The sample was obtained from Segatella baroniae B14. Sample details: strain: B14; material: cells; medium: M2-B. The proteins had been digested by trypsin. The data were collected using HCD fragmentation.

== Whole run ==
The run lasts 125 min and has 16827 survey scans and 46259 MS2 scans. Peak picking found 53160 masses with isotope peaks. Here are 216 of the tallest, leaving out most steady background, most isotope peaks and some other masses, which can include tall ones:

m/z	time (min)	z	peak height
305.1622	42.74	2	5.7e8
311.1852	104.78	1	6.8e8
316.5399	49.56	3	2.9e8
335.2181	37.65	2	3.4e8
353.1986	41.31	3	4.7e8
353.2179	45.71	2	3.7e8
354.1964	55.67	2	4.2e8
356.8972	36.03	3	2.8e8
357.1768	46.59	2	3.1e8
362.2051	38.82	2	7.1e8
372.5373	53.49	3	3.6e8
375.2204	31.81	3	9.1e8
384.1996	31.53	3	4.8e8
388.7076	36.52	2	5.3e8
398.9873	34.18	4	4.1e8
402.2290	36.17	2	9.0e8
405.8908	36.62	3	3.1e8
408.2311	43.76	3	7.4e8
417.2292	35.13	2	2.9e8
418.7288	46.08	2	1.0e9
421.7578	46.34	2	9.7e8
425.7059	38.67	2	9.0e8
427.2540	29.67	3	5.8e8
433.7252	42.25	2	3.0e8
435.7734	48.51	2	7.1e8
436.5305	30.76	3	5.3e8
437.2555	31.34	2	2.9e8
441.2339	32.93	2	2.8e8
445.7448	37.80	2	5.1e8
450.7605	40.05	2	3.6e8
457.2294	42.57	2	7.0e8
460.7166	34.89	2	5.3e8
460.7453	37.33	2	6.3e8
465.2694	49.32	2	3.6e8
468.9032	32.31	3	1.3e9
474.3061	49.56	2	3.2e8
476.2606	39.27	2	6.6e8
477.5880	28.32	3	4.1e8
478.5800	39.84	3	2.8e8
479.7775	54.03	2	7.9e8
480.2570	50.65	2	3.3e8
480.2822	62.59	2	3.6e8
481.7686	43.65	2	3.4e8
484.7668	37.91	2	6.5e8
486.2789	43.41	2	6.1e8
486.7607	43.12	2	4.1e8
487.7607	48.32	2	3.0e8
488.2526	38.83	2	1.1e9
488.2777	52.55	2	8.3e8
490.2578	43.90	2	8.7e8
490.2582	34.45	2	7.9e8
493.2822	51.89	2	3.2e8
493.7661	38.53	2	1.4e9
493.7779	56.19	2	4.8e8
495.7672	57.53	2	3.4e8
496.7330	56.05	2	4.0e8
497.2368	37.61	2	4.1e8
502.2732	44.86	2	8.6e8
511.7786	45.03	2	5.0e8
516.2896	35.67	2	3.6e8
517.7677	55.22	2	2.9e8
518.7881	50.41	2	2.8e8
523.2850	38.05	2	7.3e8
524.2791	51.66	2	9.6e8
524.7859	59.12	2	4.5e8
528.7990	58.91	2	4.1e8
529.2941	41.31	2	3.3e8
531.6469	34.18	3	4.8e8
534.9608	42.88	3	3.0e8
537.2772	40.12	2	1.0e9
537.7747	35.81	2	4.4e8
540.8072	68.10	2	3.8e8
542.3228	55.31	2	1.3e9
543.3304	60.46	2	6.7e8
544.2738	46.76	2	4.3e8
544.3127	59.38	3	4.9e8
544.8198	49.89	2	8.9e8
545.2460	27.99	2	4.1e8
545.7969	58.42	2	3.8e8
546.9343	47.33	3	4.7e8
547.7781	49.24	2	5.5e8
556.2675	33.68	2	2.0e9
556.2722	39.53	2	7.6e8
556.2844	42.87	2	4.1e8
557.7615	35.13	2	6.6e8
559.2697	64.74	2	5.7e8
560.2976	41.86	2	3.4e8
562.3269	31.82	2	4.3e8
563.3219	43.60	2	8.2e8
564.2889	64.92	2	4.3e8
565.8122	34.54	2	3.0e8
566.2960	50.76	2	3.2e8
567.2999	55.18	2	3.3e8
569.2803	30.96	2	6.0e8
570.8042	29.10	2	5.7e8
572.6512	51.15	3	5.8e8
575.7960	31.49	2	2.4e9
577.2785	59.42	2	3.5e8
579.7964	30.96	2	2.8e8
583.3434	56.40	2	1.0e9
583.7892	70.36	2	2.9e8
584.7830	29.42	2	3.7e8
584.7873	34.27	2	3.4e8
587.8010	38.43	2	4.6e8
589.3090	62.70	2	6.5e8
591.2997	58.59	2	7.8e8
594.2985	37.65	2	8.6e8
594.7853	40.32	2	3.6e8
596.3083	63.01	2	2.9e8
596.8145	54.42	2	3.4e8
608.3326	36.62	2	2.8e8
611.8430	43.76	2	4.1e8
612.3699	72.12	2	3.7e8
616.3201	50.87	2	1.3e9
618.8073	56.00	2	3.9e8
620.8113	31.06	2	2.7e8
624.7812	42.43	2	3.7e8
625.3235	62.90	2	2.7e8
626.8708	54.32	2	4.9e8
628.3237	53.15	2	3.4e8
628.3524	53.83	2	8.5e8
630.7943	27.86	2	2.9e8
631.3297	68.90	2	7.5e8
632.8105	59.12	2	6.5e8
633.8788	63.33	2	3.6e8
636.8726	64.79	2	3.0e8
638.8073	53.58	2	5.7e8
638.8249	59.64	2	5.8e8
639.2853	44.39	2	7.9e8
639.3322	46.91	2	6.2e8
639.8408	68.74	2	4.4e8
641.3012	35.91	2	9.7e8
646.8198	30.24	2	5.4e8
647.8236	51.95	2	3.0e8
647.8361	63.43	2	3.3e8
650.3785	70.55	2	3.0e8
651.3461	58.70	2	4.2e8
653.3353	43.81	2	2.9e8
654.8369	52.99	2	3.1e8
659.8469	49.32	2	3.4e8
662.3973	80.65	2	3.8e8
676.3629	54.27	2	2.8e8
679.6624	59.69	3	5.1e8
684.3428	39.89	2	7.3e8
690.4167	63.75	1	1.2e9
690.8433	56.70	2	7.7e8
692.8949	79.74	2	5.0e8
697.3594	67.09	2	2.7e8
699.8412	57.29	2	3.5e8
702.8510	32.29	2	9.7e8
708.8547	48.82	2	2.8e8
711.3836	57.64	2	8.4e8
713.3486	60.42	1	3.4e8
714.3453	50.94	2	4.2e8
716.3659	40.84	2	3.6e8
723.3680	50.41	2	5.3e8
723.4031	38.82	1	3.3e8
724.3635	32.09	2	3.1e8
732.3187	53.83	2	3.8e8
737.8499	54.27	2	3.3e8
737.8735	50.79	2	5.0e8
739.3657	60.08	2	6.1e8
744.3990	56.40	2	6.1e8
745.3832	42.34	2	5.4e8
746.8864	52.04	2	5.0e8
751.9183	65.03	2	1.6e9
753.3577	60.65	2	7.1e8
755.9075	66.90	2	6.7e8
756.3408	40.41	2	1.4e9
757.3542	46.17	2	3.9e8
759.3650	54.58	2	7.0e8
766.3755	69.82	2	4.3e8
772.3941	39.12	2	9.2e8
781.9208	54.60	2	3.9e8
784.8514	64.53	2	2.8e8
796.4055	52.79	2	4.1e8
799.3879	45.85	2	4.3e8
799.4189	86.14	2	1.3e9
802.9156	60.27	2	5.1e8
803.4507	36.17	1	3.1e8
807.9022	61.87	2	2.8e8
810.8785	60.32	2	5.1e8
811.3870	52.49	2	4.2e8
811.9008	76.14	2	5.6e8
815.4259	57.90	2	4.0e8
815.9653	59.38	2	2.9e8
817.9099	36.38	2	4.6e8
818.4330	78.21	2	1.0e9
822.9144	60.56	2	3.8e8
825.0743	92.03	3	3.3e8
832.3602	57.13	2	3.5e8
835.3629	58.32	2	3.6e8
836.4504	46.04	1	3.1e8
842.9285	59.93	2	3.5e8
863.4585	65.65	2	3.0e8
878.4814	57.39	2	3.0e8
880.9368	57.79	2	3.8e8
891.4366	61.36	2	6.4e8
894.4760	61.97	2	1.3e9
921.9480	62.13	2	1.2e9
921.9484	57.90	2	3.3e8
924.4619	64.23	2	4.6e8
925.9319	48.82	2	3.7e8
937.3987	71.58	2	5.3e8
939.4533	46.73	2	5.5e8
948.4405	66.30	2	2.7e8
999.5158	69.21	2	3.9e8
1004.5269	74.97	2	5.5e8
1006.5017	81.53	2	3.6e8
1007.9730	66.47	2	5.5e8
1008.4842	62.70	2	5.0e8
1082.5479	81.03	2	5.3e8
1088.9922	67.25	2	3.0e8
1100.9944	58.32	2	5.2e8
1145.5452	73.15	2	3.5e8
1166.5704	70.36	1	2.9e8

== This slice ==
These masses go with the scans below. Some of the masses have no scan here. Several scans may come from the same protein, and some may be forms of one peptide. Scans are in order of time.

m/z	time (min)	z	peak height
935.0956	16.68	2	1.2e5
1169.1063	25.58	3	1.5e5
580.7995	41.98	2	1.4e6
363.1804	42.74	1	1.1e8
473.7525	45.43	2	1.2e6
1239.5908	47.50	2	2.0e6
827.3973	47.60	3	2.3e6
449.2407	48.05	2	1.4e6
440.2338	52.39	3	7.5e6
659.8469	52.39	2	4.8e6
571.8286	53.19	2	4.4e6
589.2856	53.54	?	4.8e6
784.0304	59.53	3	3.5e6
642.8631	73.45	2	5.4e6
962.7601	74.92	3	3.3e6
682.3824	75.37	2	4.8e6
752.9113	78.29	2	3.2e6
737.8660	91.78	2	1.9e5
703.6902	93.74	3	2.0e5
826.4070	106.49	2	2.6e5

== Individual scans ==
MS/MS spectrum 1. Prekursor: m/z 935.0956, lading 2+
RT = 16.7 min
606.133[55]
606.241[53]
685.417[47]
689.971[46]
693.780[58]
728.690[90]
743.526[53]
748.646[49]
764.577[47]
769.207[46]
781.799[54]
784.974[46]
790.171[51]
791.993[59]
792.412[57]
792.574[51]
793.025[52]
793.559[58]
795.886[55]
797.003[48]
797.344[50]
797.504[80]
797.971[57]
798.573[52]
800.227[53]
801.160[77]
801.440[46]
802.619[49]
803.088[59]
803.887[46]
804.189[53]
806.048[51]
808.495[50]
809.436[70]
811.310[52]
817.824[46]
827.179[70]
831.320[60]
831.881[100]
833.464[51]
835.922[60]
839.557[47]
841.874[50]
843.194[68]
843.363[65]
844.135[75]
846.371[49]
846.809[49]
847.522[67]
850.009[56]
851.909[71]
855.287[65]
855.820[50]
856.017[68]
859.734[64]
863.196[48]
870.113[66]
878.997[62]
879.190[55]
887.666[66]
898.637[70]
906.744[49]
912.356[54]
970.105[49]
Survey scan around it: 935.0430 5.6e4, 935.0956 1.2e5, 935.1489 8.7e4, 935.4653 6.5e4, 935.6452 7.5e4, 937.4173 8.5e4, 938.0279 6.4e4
Assignments: none
Possible peptides: no peptide assigned

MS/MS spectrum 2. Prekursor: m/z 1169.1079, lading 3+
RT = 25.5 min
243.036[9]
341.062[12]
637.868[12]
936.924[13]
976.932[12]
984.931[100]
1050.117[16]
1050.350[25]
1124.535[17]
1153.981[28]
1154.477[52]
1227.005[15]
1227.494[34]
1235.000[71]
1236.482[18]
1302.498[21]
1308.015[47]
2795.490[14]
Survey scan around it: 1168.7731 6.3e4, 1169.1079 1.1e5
Assignments: none
Possible peptides: no confident match

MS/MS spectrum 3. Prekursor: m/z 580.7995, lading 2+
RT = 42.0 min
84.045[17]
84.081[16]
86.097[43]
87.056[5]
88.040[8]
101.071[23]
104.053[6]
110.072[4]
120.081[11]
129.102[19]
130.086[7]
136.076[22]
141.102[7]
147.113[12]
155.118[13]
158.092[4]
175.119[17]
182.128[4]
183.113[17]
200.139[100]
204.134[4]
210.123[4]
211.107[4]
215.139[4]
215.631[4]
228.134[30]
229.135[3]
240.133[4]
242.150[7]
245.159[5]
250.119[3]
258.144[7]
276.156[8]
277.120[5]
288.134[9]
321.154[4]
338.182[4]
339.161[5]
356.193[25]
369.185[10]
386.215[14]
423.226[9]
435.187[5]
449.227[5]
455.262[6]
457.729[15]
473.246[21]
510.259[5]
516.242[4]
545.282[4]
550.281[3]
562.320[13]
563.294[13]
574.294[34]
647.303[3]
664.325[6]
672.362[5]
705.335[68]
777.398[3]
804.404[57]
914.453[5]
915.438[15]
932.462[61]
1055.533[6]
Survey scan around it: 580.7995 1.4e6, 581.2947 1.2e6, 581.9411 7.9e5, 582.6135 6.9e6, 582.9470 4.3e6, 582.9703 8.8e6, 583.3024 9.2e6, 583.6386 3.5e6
Assignments: 175.119 [y1] | 386.215 [y3] | 473.246 [y4] | 574.294 [y5] | 705.335 [y6] | 804.404 [y7] | 932.462 [y8] | 228.134 [b2] | 356.193 [b3] | 455.262 [b4] | 158.092 [y1-17] | 369.185 [y3-17] | 914.453 [y8-18] | 915.438 [y8-17] | 457.729 [y8-18^2] | 210.123 [b2-18] | 211.107 [b2-17] | 338.182 [b3-18] | 87.056 [a1] | 200.139 [a2] | 242.150 [int(IQ)] | 84.045 [imm. Q-17] | 86.097 [imm. L/I] | 101.071 [imm. Q] | 104.053 [imm. M]
Possible peptides:
* NIQVMTSPNR at M+1, firm, 99%
Source protein: Endo-a1,5-arabinanase (PBR_0345, D8DXZ6, Segatella baroniae)

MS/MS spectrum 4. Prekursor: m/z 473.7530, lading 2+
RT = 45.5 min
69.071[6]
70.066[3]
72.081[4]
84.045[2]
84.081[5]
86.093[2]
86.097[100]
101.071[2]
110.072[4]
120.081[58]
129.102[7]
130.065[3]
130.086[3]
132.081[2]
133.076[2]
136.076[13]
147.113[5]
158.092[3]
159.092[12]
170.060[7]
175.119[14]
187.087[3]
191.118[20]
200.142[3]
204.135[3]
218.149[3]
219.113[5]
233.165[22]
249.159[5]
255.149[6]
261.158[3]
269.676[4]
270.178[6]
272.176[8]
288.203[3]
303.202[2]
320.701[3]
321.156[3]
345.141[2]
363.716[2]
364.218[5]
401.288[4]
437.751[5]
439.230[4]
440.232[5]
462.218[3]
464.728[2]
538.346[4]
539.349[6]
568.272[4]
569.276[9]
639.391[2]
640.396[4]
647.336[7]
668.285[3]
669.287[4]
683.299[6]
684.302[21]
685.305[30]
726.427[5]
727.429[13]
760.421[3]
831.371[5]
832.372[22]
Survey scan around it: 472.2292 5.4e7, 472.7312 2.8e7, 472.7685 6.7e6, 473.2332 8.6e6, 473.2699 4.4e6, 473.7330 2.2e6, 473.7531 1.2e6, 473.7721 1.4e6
Assignments: 147.113 [y1] | 204.135 [y2] | 303.202 [y3] | 647.336 [y6] | 760.421 [y7] | 129.102 [y1-18] | 130.086 [y1-17] | 272.176 [a2] | 345.141 [int(SEQ)] | 72.081 [imm. V] | 84.045 [imm. E-18] | 84.081 [imm. K-17] | 86.097 [imm. L/I] | 101.071 [imm. Q] | 159.092 [imm. W]
Possible peptides:
* WLSEQVGK, firm, 99%
Source protein: Putative transcriptional regulator (PBR_1172, D8DVD8, Segatella baroniae)

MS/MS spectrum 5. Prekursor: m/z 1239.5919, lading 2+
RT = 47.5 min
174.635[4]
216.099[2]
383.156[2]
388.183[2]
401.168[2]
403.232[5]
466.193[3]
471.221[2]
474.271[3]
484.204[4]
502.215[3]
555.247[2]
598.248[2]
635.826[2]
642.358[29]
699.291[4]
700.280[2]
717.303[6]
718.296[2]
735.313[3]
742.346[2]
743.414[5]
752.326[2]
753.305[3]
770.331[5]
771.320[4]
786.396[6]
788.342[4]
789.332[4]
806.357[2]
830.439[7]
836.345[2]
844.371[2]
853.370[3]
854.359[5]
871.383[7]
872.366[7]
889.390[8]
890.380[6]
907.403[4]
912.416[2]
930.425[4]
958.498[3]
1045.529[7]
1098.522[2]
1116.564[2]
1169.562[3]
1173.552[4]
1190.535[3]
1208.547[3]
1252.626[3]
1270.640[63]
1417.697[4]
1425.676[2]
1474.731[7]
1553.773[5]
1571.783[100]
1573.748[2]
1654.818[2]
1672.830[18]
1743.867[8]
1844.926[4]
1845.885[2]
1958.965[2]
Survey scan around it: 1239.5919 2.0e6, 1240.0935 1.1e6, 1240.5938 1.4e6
Assignments: 403.232 [y4] | 474.271 [y5] | 642.358 [y7] | 743.414 [y8] | 830.439 [y9] | 958.498 [y10] | 1045.529 [y11] | 1116.564 [y12] | 1270.640 [y14] | 635.826 [y14^2] | 1417.697 [y15] | 1474.731 [y16] | 1571.783 [y17] | 786.396 [y17^2] | 1672.830 [y18] | 1743.867 [y19] | 1844.926 [y20] | 1958.965 [y21] | 735.313 [b7] | 806.357 [b8] | 907.403 [b9] | 1208.547 [b12] | 1252.626 [y14-18] | 1553.773 [y17-18] | 1654.818 [y18-18] | 401.168 [b4-18] | 502.215 [b5-18] | 717.303 [b7-18] | 718.296 [b7-17] | 788.342 [b8-18] | 789.332 [b8-17] | 889.390 [b9-18] | 890.380 [b9-17] | 1190.535 [b12-18] | 216.099 [int(TN)] | 388.183 [int(TNTA)]
Possible peptides:
* ESTTTNTATPGFPGASQSTPAAGAQK, firm, 99%
Source protein: Putative preprotein translocase SecG subunit (PBR_1885, D8DUX9, Segatella baroniae)

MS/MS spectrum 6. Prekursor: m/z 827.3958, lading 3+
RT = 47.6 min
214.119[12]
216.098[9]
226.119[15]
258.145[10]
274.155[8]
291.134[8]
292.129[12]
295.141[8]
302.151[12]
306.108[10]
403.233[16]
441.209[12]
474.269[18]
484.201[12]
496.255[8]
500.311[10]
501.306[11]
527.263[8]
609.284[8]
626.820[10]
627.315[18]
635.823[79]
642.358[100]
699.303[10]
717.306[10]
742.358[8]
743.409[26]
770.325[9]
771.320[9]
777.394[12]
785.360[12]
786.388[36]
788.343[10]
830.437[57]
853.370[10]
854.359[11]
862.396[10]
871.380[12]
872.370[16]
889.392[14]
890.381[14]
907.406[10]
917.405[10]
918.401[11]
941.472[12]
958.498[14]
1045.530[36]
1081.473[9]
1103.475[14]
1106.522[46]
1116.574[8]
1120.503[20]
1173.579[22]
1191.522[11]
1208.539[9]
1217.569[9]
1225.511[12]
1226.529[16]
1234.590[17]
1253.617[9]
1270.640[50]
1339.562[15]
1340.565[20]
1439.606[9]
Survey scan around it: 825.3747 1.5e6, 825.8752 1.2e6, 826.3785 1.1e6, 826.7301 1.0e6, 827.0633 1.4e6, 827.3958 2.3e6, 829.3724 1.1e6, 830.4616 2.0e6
Assignments: 403.233 [y4] | 474.269 [y5] | 642.358 [y7] | 743.409 [y8] | 830.437 [y9] | 958.498 [y10] | 1045.530 [y11] | 1116.574 [y12] | 1173.579 [y13] | 1270.640 [y14] | 635.823 [y14^2] | 786.388 [y17^2] | 907.406 [b9] | 1208.539 [b12] | 258.145 [y2-17] | 941.472 [y10-17] | 1253.617 [y14-17] | 626.820 [y14-18^2] | 627.315 [y14-17^2] | 777.394 [y17-18^2] | 717.306 [b7-18] | 788.343 [b8-18] | 889.392 [b9-18] | 890.381 [b9-17] | 1191.522 [b12-17] | 216.098 [int(TN)] | 226.119 [int(PGA)] | 302.151 [int(PGF)] | 441.209 [int(PGASQ)] | 496.255 [int(PAAGAQ)] | 527.263 [int(PGFPGA)]
Possible peptides:
* ESTTTNTATPGFPGASQSTPAAGAQK at M+2, good, 90%
Source protein: Putative preprotein translocase SecG subunit (PBR_1885, D8DUX9, Segatella baroniae)

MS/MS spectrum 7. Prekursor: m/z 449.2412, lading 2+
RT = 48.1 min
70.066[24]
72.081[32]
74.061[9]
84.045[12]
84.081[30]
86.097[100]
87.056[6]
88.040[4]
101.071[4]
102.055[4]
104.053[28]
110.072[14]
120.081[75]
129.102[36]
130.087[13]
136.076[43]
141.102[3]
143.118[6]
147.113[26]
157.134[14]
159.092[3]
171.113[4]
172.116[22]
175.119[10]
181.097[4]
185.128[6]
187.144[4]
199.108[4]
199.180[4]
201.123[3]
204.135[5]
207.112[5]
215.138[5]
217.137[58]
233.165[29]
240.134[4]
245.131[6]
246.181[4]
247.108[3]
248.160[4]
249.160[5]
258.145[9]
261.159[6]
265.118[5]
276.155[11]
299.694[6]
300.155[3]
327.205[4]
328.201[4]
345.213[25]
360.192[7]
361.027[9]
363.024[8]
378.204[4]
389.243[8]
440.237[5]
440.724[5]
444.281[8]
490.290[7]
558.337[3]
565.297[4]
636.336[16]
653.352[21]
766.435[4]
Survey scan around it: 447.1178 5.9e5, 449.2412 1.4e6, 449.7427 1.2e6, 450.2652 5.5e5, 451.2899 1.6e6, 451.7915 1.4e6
Assignments: 147.113 [y1] | 276.155 [y2] | 389.243 [y3] | 490.290 [y4] | 653.352 [y5] | 766.435 [y6] | 245.131 [b2] | 129.102 [y1-18] | 130.087 [y1-17] | 258.145 [y2-18] | 217.137 [a2] | 440.237 [precursor-18^2] | 440.724 [precursor-17^2] | 187.144 [int(TI-28)] | 215.138 [int(TI)] | 247.108 [int(YT-18)] | 265.118 [int(YT)] | 360.192 [int(IYT-18)] | 378.204 [int(IYT)] | 74.061 [imm. T] | 84.045 [imm. E-18] | 84.081 [imm. K-17] | 86.097 [imm. L/I] | 102.055 [imm. E] | 104.053 [imm. M] | 136.076 [imm. Y]
Possible peptides:
* MIYTIEK, firm, 99%
Source protein: Alanine racemase (PBR_1663, D8DVQ5, Segatella baroniae)

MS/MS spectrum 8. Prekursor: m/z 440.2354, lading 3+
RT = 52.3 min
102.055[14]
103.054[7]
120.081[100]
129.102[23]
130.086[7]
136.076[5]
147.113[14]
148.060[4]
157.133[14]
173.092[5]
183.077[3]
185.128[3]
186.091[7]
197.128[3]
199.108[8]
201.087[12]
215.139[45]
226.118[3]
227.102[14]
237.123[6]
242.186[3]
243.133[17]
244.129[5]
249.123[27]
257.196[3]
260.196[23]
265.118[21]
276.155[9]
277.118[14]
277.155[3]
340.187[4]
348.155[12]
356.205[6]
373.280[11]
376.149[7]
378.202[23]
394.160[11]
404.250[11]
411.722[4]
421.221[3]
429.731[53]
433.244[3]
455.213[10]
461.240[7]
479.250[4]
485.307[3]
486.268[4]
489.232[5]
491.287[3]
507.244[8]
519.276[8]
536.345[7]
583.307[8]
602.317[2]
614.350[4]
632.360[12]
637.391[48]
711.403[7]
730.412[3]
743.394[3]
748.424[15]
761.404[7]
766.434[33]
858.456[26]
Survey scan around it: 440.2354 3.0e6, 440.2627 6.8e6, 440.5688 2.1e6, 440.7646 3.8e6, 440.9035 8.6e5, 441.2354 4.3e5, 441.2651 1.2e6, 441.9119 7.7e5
Assignments: 148.060 [y1] | 276.155 [y2] | 404.250 [y3] | 519.276 [y4] | 632.360 [y5] | 761.404 [y6] | 858.456 [y7] | 429.731 [y7^2] | 486.268 [y8^2] | 277.118 [b2] | 348.155 [b3] | 461.240 [b4] | 614.350 [y5-18] | 743.394 [y6-18] | 421.221 [y7-17^2] | 249.123 [a2] | 433.244 [a4] | 340.187 [int(LPE)] | 455.213 [int(PEID)] | 485.307 [int(IDKK)] | 583.307 [int(PEIDK)] | 711.403 [int(PEIDKK)] | 102.055 [imm. E] | 120.081 [imm. F]
Possible peptides:
* FEALPEIDKKE, firm, 99%
Source protein: Putative transcriptional regulator (PBR_1172, D8DVD8, Segatella baroniae)
Likely interfering peptide: LETYIIK, charge 2, m/z 440.26; its peaks: 147.113 [y1] | 243.133 [b2] | 260.196 [y2] | 373.280 [y3] | 507.244 [b4] | 536.345 [y4] | 637.391 [y5] | 766.434 [y6]

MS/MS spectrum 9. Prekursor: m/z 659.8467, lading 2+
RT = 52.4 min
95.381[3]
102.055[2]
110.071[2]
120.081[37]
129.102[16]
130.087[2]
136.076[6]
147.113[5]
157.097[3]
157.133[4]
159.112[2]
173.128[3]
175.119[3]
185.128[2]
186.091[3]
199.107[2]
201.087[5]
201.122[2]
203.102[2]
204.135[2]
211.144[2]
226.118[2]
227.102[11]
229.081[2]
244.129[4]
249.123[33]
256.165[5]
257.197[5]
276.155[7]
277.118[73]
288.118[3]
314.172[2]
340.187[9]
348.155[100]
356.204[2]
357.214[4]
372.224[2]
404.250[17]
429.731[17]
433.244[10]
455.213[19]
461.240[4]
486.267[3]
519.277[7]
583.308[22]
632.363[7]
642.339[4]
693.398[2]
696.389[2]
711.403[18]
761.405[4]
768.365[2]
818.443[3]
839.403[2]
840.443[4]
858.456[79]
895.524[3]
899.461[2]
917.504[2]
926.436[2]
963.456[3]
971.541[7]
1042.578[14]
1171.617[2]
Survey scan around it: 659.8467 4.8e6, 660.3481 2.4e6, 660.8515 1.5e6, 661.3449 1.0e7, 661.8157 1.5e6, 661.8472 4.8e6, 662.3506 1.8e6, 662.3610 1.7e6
Same neutral mass as scan 8, at another charge and at about the same time. The peaks in common include scan 8's b4, y2, y3, y4, y5, y6, y7 and y7^2.
Assignments: 276.155 [y2] | 404.250 [y3] | 519.277 [y4] | 632.363 [y5] | 761.405 [y6] | 858.456 [y7] | 429.731 [y7^2] | 971.541 [y8] | 1042.578 [y9] | 277.118 [b2] | 348.155 [b3] | 461.240 [b4] | 840.443 [y7-18] | 249.123 [a2] | 433.244 [a4] | 157.133 [int(AL-28)] | 185.128 [int(AL)] | 199.107 [int(PE-28)] | 201.087 [int(EA)] | 211.144 [int(LP)] | 227.102 [int(PE)] | 244.129 [int(DK)] | 257.197 [int(KK)] | 314.172 [int(EAL)] | 340.187 [int(LPE)] | 357.214 [int(IDK)] | 372.224 [int(DKK)] | 455.213 [int(PEID)] | 583.308 [int(PEIDK)] | 711.403 [int(PEIDKK)] | 102.055 [imm. E] | 120.081 [imm. F]
Possible peptides:
* FEALPEIDKKE, firm, 99%
Source protein: Putative transcriptional regulator (PBR_1172, D8DVD8, Segatella baroniae)

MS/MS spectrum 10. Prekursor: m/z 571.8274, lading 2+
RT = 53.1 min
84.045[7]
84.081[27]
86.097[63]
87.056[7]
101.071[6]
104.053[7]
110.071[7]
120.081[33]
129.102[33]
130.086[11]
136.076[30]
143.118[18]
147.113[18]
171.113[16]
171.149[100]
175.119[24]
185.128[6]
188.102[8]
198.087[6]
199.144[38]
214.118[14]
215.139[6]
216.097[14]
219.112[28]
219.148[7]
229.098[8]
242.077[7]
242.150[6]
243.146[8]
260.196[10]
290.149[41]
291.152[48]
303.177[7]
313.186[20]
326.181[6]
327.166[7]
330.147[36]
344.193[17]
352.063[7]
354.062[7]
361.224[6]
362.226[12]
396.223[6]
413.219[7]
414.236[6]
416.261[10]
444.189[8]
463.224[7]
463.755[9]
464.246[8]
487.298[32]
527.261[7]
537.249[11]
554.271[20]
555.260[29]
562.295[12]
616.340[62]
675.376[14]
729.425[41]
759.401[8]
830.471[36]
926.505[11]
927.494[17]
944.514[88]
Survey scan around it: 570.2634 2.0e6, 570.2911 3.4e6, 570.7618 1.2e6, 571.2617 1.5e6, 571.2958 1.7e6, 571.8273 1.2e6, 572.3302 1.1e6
Assignments: 175.119 [y1] | 303.177 [y2] | 416.261 [y3] | 487.298 [y4] | 616.340 [y5] | 729.425 [y6] | 830.471 [y7] | 944.514 [y8] | 199.144 [b2] | 313.186 [b3] | 414.236 [b4] | 926.505 [y8-18] | 927.494 [y8-17] | 463.755 [y8-18^2] | 464.246 [y8-17^2] | 396.223 [b4-18] | 171.149 [a2] | 185.128 [int(AL)] | 188.102 [int(NT-28)] | 198.087 [int(NT-18)] | 214.118 [int(VN)] | 215.139 [int(TL)] | 216.097 [int(NT)] | 242.150 [int(LQ)] | 84.045 [imm. E-18] | 86.097 [imm. L/I] | 87.056 [imm. N] | 101.071 [imm. Q]
Possible peptides:
* VVNTLEALQR, firm, 99%
Source protein: Alanine racemase (PBR_1663, D8DVQ5, Segatella baroniae)

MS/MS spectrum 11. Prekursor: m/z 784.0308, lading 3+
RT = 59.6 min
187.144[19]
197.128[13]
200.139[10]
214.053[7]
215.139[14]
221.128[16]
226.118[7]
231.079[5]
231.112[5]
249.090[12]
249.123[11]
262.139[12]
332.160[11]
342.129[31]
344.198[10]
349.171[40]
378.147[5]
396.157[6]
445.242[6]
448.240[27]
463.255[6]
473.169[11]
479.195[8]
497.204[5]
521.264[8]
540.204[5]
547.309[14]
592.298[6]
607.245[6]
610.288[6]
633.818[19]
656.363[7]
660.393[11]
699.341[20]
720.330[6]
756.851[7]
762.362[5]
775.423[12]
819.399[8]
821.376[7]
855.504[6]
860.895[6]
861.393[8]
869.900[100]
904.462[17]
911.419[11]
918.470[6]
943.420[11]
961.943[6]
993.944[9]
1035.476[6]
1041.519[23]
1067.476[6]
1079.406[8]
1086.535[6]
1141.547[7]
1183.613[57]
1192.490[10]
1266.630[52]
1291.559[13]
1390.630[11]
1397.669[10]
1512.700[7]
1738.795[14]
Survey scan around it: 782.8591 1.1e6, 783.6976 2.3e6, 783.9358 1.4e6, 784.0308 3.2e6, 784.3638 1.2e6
Assignments: none
Possible peptides: not identified
Several fragments fit a peptide of similar m/z: ITFTM(ox)PEDMPQHEDIVVSDK, charge 3, m/z 783.36; its peaks: 215.139 [b2] | 262.139 [y2] | 349.171 [y3] | 448.240 [y4] | 463.255 [b4] | 547.309 [y5] | 610.288 [b5] | 660.393 [y6] | 775.423 [y7] | 904.462 [y8] | 1041.519 [y9] | 1266.630 [y11] | 1397.669 [y12] | 1512.700 [y13] | 1738.795 [y15]

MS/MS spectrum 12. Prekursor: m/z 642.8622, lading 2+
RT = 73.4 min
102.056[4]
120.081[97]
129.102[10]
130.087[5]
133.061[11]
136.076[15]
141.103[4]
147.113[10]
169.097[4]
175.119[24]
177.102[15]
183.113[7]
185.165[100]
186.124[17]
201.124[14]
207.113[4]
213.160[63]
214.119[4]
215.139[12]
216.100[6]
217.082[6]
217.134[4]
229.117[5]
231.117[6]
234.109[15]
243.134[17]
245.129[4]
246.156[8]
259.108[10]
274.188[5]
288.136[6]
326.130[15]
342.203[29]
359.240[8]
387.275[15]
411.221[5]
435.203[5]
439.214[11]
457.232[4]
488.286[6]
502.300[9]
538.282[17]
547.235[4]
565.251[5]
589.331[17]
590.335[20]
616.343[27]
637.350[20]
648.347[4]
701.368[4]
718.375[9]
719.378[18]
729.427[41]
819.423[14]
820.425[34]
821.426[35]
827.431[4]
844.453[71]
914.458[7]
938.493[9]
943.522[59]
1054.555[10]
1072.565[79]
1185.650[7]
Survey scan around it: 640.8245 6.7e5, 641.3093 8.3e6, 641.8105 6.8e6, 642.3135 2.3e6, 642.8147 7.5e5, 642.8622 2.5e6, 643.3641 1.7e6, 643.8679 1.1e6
Assignments: 175.119 [y1] | 274.188 [y2] | 387.275 [y3] | 502.300 [y4] | 616.343 [y5] | 729.427 [y6] | 844.453 [y7] | 943.522 [y8] | 1072.565 [y9] | 1185.650 [y10] | 213.160 [b2] | 342.203 [b3] | 827.431 [y7-17] | 1054.555 [y9-18] | 185.165 [a2] | 201.124 [int(EV-28)] | 215.139 [int(LE-28)] | 229.117 [int(EV)] | 243.134 [int(LE)] | 457.232 [int(LEVD)] | 102.056 [imm. E]
Possible peptides:
* VLEVDLNDLVR, firm, 99%
Source protein: Putative transcriptional regulator (PBR_1172, D8DVD8, Segatella baroniae)

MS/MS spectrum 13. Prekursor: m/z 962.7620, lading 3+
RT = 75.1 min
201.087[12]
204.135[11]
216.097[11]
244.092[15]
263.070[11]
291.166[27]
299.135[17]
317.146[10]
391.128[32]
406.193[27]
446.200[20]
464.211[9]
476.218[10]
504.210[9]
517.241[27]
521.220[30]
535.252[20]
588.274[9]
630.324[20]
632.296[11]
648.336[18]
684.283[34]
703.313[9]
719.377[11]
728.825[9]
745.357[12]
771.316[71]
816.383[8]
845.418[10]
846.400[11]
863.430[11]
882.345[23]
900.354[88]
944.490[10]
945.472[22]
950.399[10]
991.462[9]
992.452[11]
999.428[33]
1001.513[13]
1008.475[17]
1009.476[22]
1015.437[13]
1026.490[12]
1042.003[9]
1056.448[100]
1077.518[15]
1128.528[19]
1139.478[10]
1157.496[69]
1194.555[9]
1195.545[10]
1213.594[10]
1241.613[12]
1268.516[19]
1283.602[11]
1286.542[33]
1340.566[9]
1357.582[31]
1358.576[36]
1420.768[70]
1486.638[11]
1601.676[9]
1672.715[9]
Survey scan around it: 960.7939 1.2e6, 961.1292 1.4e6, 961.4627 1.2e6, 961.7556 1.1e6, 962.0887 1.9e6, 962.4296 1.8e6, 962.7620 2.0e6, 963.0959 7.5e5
Assignments: none
Possible peptides: not identified

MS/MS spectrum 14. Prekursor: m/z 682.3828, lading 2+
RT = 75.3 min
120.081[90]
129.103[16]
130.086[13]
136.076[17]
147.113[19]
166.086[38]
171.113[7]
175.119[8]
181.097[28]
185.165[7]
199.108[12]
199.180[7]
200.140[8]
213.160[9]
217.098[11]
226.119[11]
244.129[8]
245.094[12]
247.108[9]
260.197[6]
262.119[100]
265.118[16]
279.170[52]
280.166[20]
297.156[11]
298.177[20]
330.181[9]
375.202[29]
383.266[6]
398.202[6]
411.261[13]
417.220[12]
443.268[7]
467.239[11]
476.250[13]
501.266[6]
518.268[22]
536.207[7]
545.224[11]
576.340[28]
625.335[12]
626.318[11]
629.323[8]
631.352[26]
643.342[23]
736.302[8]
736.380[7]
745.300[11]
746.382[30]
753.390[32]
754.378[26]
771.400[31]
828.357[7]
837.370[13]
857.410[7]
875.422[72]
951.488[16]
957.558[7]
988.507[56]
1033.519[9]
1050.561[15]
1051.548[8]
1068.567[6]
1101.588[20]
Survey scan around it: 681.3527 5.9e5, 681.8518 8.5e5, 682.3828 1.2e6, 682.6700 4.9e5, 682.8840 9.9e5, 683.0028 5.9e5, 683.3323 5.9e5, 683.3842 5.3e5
Assignments: none
Possible peptides: none found
Several fragments fit a peptide of similar m/z: FNIIEDITGANR, charge 2, m/z 681.85; its peaks: 175.119 [y1] | 262.119 [b2] | 375.202 [b3] | 417.220 [y4] | 518.268 [y5] | 631.352 [y6] | 746.382 [y7] | 875.422 [y8] | 988.507 [y9] | 1101.588 [y10]

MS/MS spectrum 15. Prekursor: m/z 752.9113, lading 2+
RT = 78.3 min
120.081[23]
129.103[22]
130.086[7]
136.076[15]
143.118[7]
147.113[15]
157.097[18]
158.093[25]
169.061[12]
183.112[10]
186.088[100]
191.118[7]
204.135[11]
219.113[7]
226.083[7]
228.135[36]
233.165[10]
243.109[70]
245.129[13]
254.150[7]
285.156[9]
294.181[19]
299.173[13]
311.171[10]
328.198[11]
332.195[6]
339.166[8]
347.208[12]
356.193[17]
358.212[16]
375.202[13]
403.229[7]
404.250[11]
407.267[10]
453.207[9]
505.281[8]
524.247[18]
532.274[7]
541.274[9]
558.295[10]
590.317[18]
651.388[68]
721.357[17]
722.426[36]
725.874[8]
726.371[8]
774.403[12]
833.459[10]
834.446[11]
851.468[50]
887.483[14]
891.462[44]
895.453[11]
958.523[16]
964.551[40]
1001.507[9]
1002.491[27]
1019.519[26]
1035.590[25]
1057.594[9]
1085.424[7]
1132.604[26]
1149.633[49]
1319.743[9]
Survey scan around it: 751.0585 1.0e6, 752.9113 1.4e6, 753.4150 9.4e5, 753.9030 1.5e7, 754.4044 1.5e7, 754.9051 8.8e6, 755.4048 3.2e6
Assignments: 147.113 [y1] | 294.181 [y2] | 407.267 [y3] | 651.388 [y5] | 722.426 [y6] | 851.468 [y7] | 964.551 [y8] | 1035.590 [y9] | 1149.633 [y10] | 1319.743 [y12] | 186.088 [b2] | 243.109 [b3] | 356.193 [b4] | 541.274 [b6] | 129.103 [y1-18] | 130.086 [y1-17] | 833.459 [y7-18] | 834.446 [y7-17] | 1132.604 [y10-17] | 169.061 [b2-17] | 226.083 [b3-17] | 339.166 [b4-17] | 453.207 [b5-17] | 524.247 [b6-17] | 158.093 [a2] | 328.198 [a4] | 245.129 [int(PF)] | 285.156 [int(GIN)] | 299.173 [int(INA)] | 358.212 [int(PFI)] | 505.281 [int(PFIF)] | 120.081 [imm. F]
Possible peptides:
* NAGINAIEAPFIFK, firm, 99%
Source protein: Endo-a1,5-arabinanase (PBR_0345, D8DXZ6, Segatella baroniae)
Likely interfering peptide: GVAFIQGLMGESIGK, charge 2, m/z 753.90; its peaks: 157.097 [b2] | 204.135 [y2] | 228.135 [b3] | 375.202 [b4] | 404.250 [y4] | 590.317 [y6] | 721.357 [y7] | 891.462 [y9] | 1019.519 [y10]

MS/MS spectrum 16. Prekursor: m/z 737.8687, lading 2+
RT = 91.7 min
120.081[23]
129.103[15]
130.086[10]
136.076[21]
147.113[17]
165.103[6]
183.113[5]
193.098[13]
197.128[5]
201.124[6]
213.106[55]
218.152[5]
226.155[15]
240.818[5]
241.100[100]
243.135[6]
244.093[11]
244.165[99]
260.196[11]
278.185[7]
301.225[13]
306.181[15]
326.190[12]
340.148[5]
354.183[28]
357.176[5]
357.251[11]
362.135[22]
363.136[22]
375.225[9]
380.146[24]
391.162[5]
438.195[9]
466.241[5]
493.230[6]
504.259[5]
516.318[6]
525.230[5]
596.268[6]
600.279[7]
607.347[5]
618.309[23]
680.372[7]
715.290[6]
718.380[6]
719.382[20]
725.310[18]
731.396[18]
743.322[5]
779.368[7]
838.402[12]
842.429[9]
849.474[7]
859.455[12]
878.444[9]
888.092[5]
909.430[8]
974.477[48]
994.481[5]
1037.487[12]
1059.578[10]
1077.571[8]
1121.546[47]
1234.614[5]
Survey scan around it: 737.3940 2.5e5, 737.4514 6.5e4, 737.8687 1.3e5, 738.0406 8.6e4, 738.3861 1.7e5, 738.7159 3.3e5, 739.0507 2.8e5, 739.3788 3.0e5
Assignments: none
Possible peptides: not identified

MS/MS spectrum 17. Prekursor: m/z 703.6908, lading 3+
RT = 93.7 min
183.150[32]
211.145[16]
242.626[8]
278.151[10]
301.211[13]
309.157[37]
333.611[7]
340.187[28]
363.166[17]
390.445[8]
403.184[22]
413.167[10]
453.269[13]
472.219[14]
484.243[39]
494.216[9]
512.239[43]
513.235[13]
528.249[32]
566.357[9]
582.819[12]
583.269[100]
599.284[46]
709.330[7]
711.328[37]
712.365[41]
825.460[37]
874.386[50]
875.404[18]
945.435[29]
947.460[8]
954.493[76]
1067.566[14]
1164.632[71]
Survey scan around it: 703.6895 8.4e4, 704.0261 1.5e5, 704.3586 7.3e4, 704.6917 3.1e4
Assignments: none
Possible peptides: no reliable match

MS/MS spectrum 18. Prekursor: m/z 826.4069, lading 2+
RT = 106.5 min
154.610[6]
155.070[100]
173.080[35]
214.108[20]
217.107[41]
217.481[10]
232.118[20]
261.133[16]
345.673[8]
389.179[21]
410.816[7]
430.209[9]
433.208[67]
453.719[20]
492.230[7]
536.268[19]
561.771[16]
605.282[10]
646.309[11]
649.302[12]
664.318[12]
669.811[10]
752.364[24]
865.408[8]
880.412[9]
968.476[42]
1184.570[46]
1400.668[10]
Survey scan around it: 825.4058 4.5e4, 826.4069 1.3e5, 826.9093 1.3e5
Assignments: none
Possible peptides: no confident match

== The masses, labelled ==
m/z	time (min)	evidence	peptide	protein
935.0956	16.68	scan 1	unlabelled	-
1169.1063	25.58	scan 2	unlabelled	-
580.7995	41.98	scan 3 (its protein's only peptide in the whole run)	NIQVMTSPNR at M+1	Endo-a1,5-arabinanase (D8DXZ6) (rests on one peptide)
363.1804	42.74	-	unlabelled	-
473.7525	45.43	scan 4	WLSEQVGK	Putative transcriptional regulator (D8DVD8)
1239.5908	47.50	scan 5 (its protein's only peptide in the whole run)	ESTTTNTATPGFPGASQSTPAAGAQK	Putative preprotein translocase SecG subunit (D8DUX9) (rests on one peptide)
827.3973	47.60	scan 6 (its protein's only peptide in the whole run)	ESTTTNTATPGFPGASQSTPAAGAQK at M+2	Putative preprotein translocase SecG subunit (D8DUX9) (rests on one peptide)
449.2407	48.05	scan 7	MIYTIEK	Alanine racemase (D8DVQ5)
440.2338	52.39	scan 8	FEALPEIDKKE	Putative transcriptional regulator (D8DVD8)
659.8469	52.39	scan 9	FEALPEIDKKE	Putative transcriptional regulator (D8DVD8)
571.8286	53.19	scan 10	VVNTLEALQR	Alanine racemase (D8DVQ5)
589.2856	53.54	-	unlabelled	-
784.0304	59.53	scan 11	unlabelled	-
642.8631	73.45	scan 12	VLEVDLNDLVR	Putative transcriptional regulator (D8DVD8)
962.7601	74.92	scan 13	unlabelled	-
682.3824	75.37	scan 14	unlabelled	-
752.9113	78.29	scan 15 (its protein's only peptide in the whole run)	NAGINAIEAPFIFK	Endo-a1,5-arabinanase (D8DXZ6) (rests on one peptide)
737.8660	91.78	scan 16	unlabelled	-
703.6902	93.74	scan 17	unlabelled	-
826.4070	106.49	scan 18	unlabelled	-

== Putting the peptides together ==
- Scans 3 and 15: 2 peptides of Endo-a1,5-arabinanase (PBR_0345, D8DXZ6, Segatella baroniae). These scans cover residues 40-49 and 203-216 of its 325 residues.
- Scans 4, 8, 9 and 12: 3 peptides of Putative transcriptional regulator (PBR_1172, D8DVD8, Segatella baroniae). These scans cover residues 21-28 and 54-75 of its 75 residues.
- Scans 7 and 10: 2 peptides of Alanine racemase (PBR_1663, D8DVQ5, Segatella baroniae). These scans cover residues 1-7 and 88-97 of its 824 residues.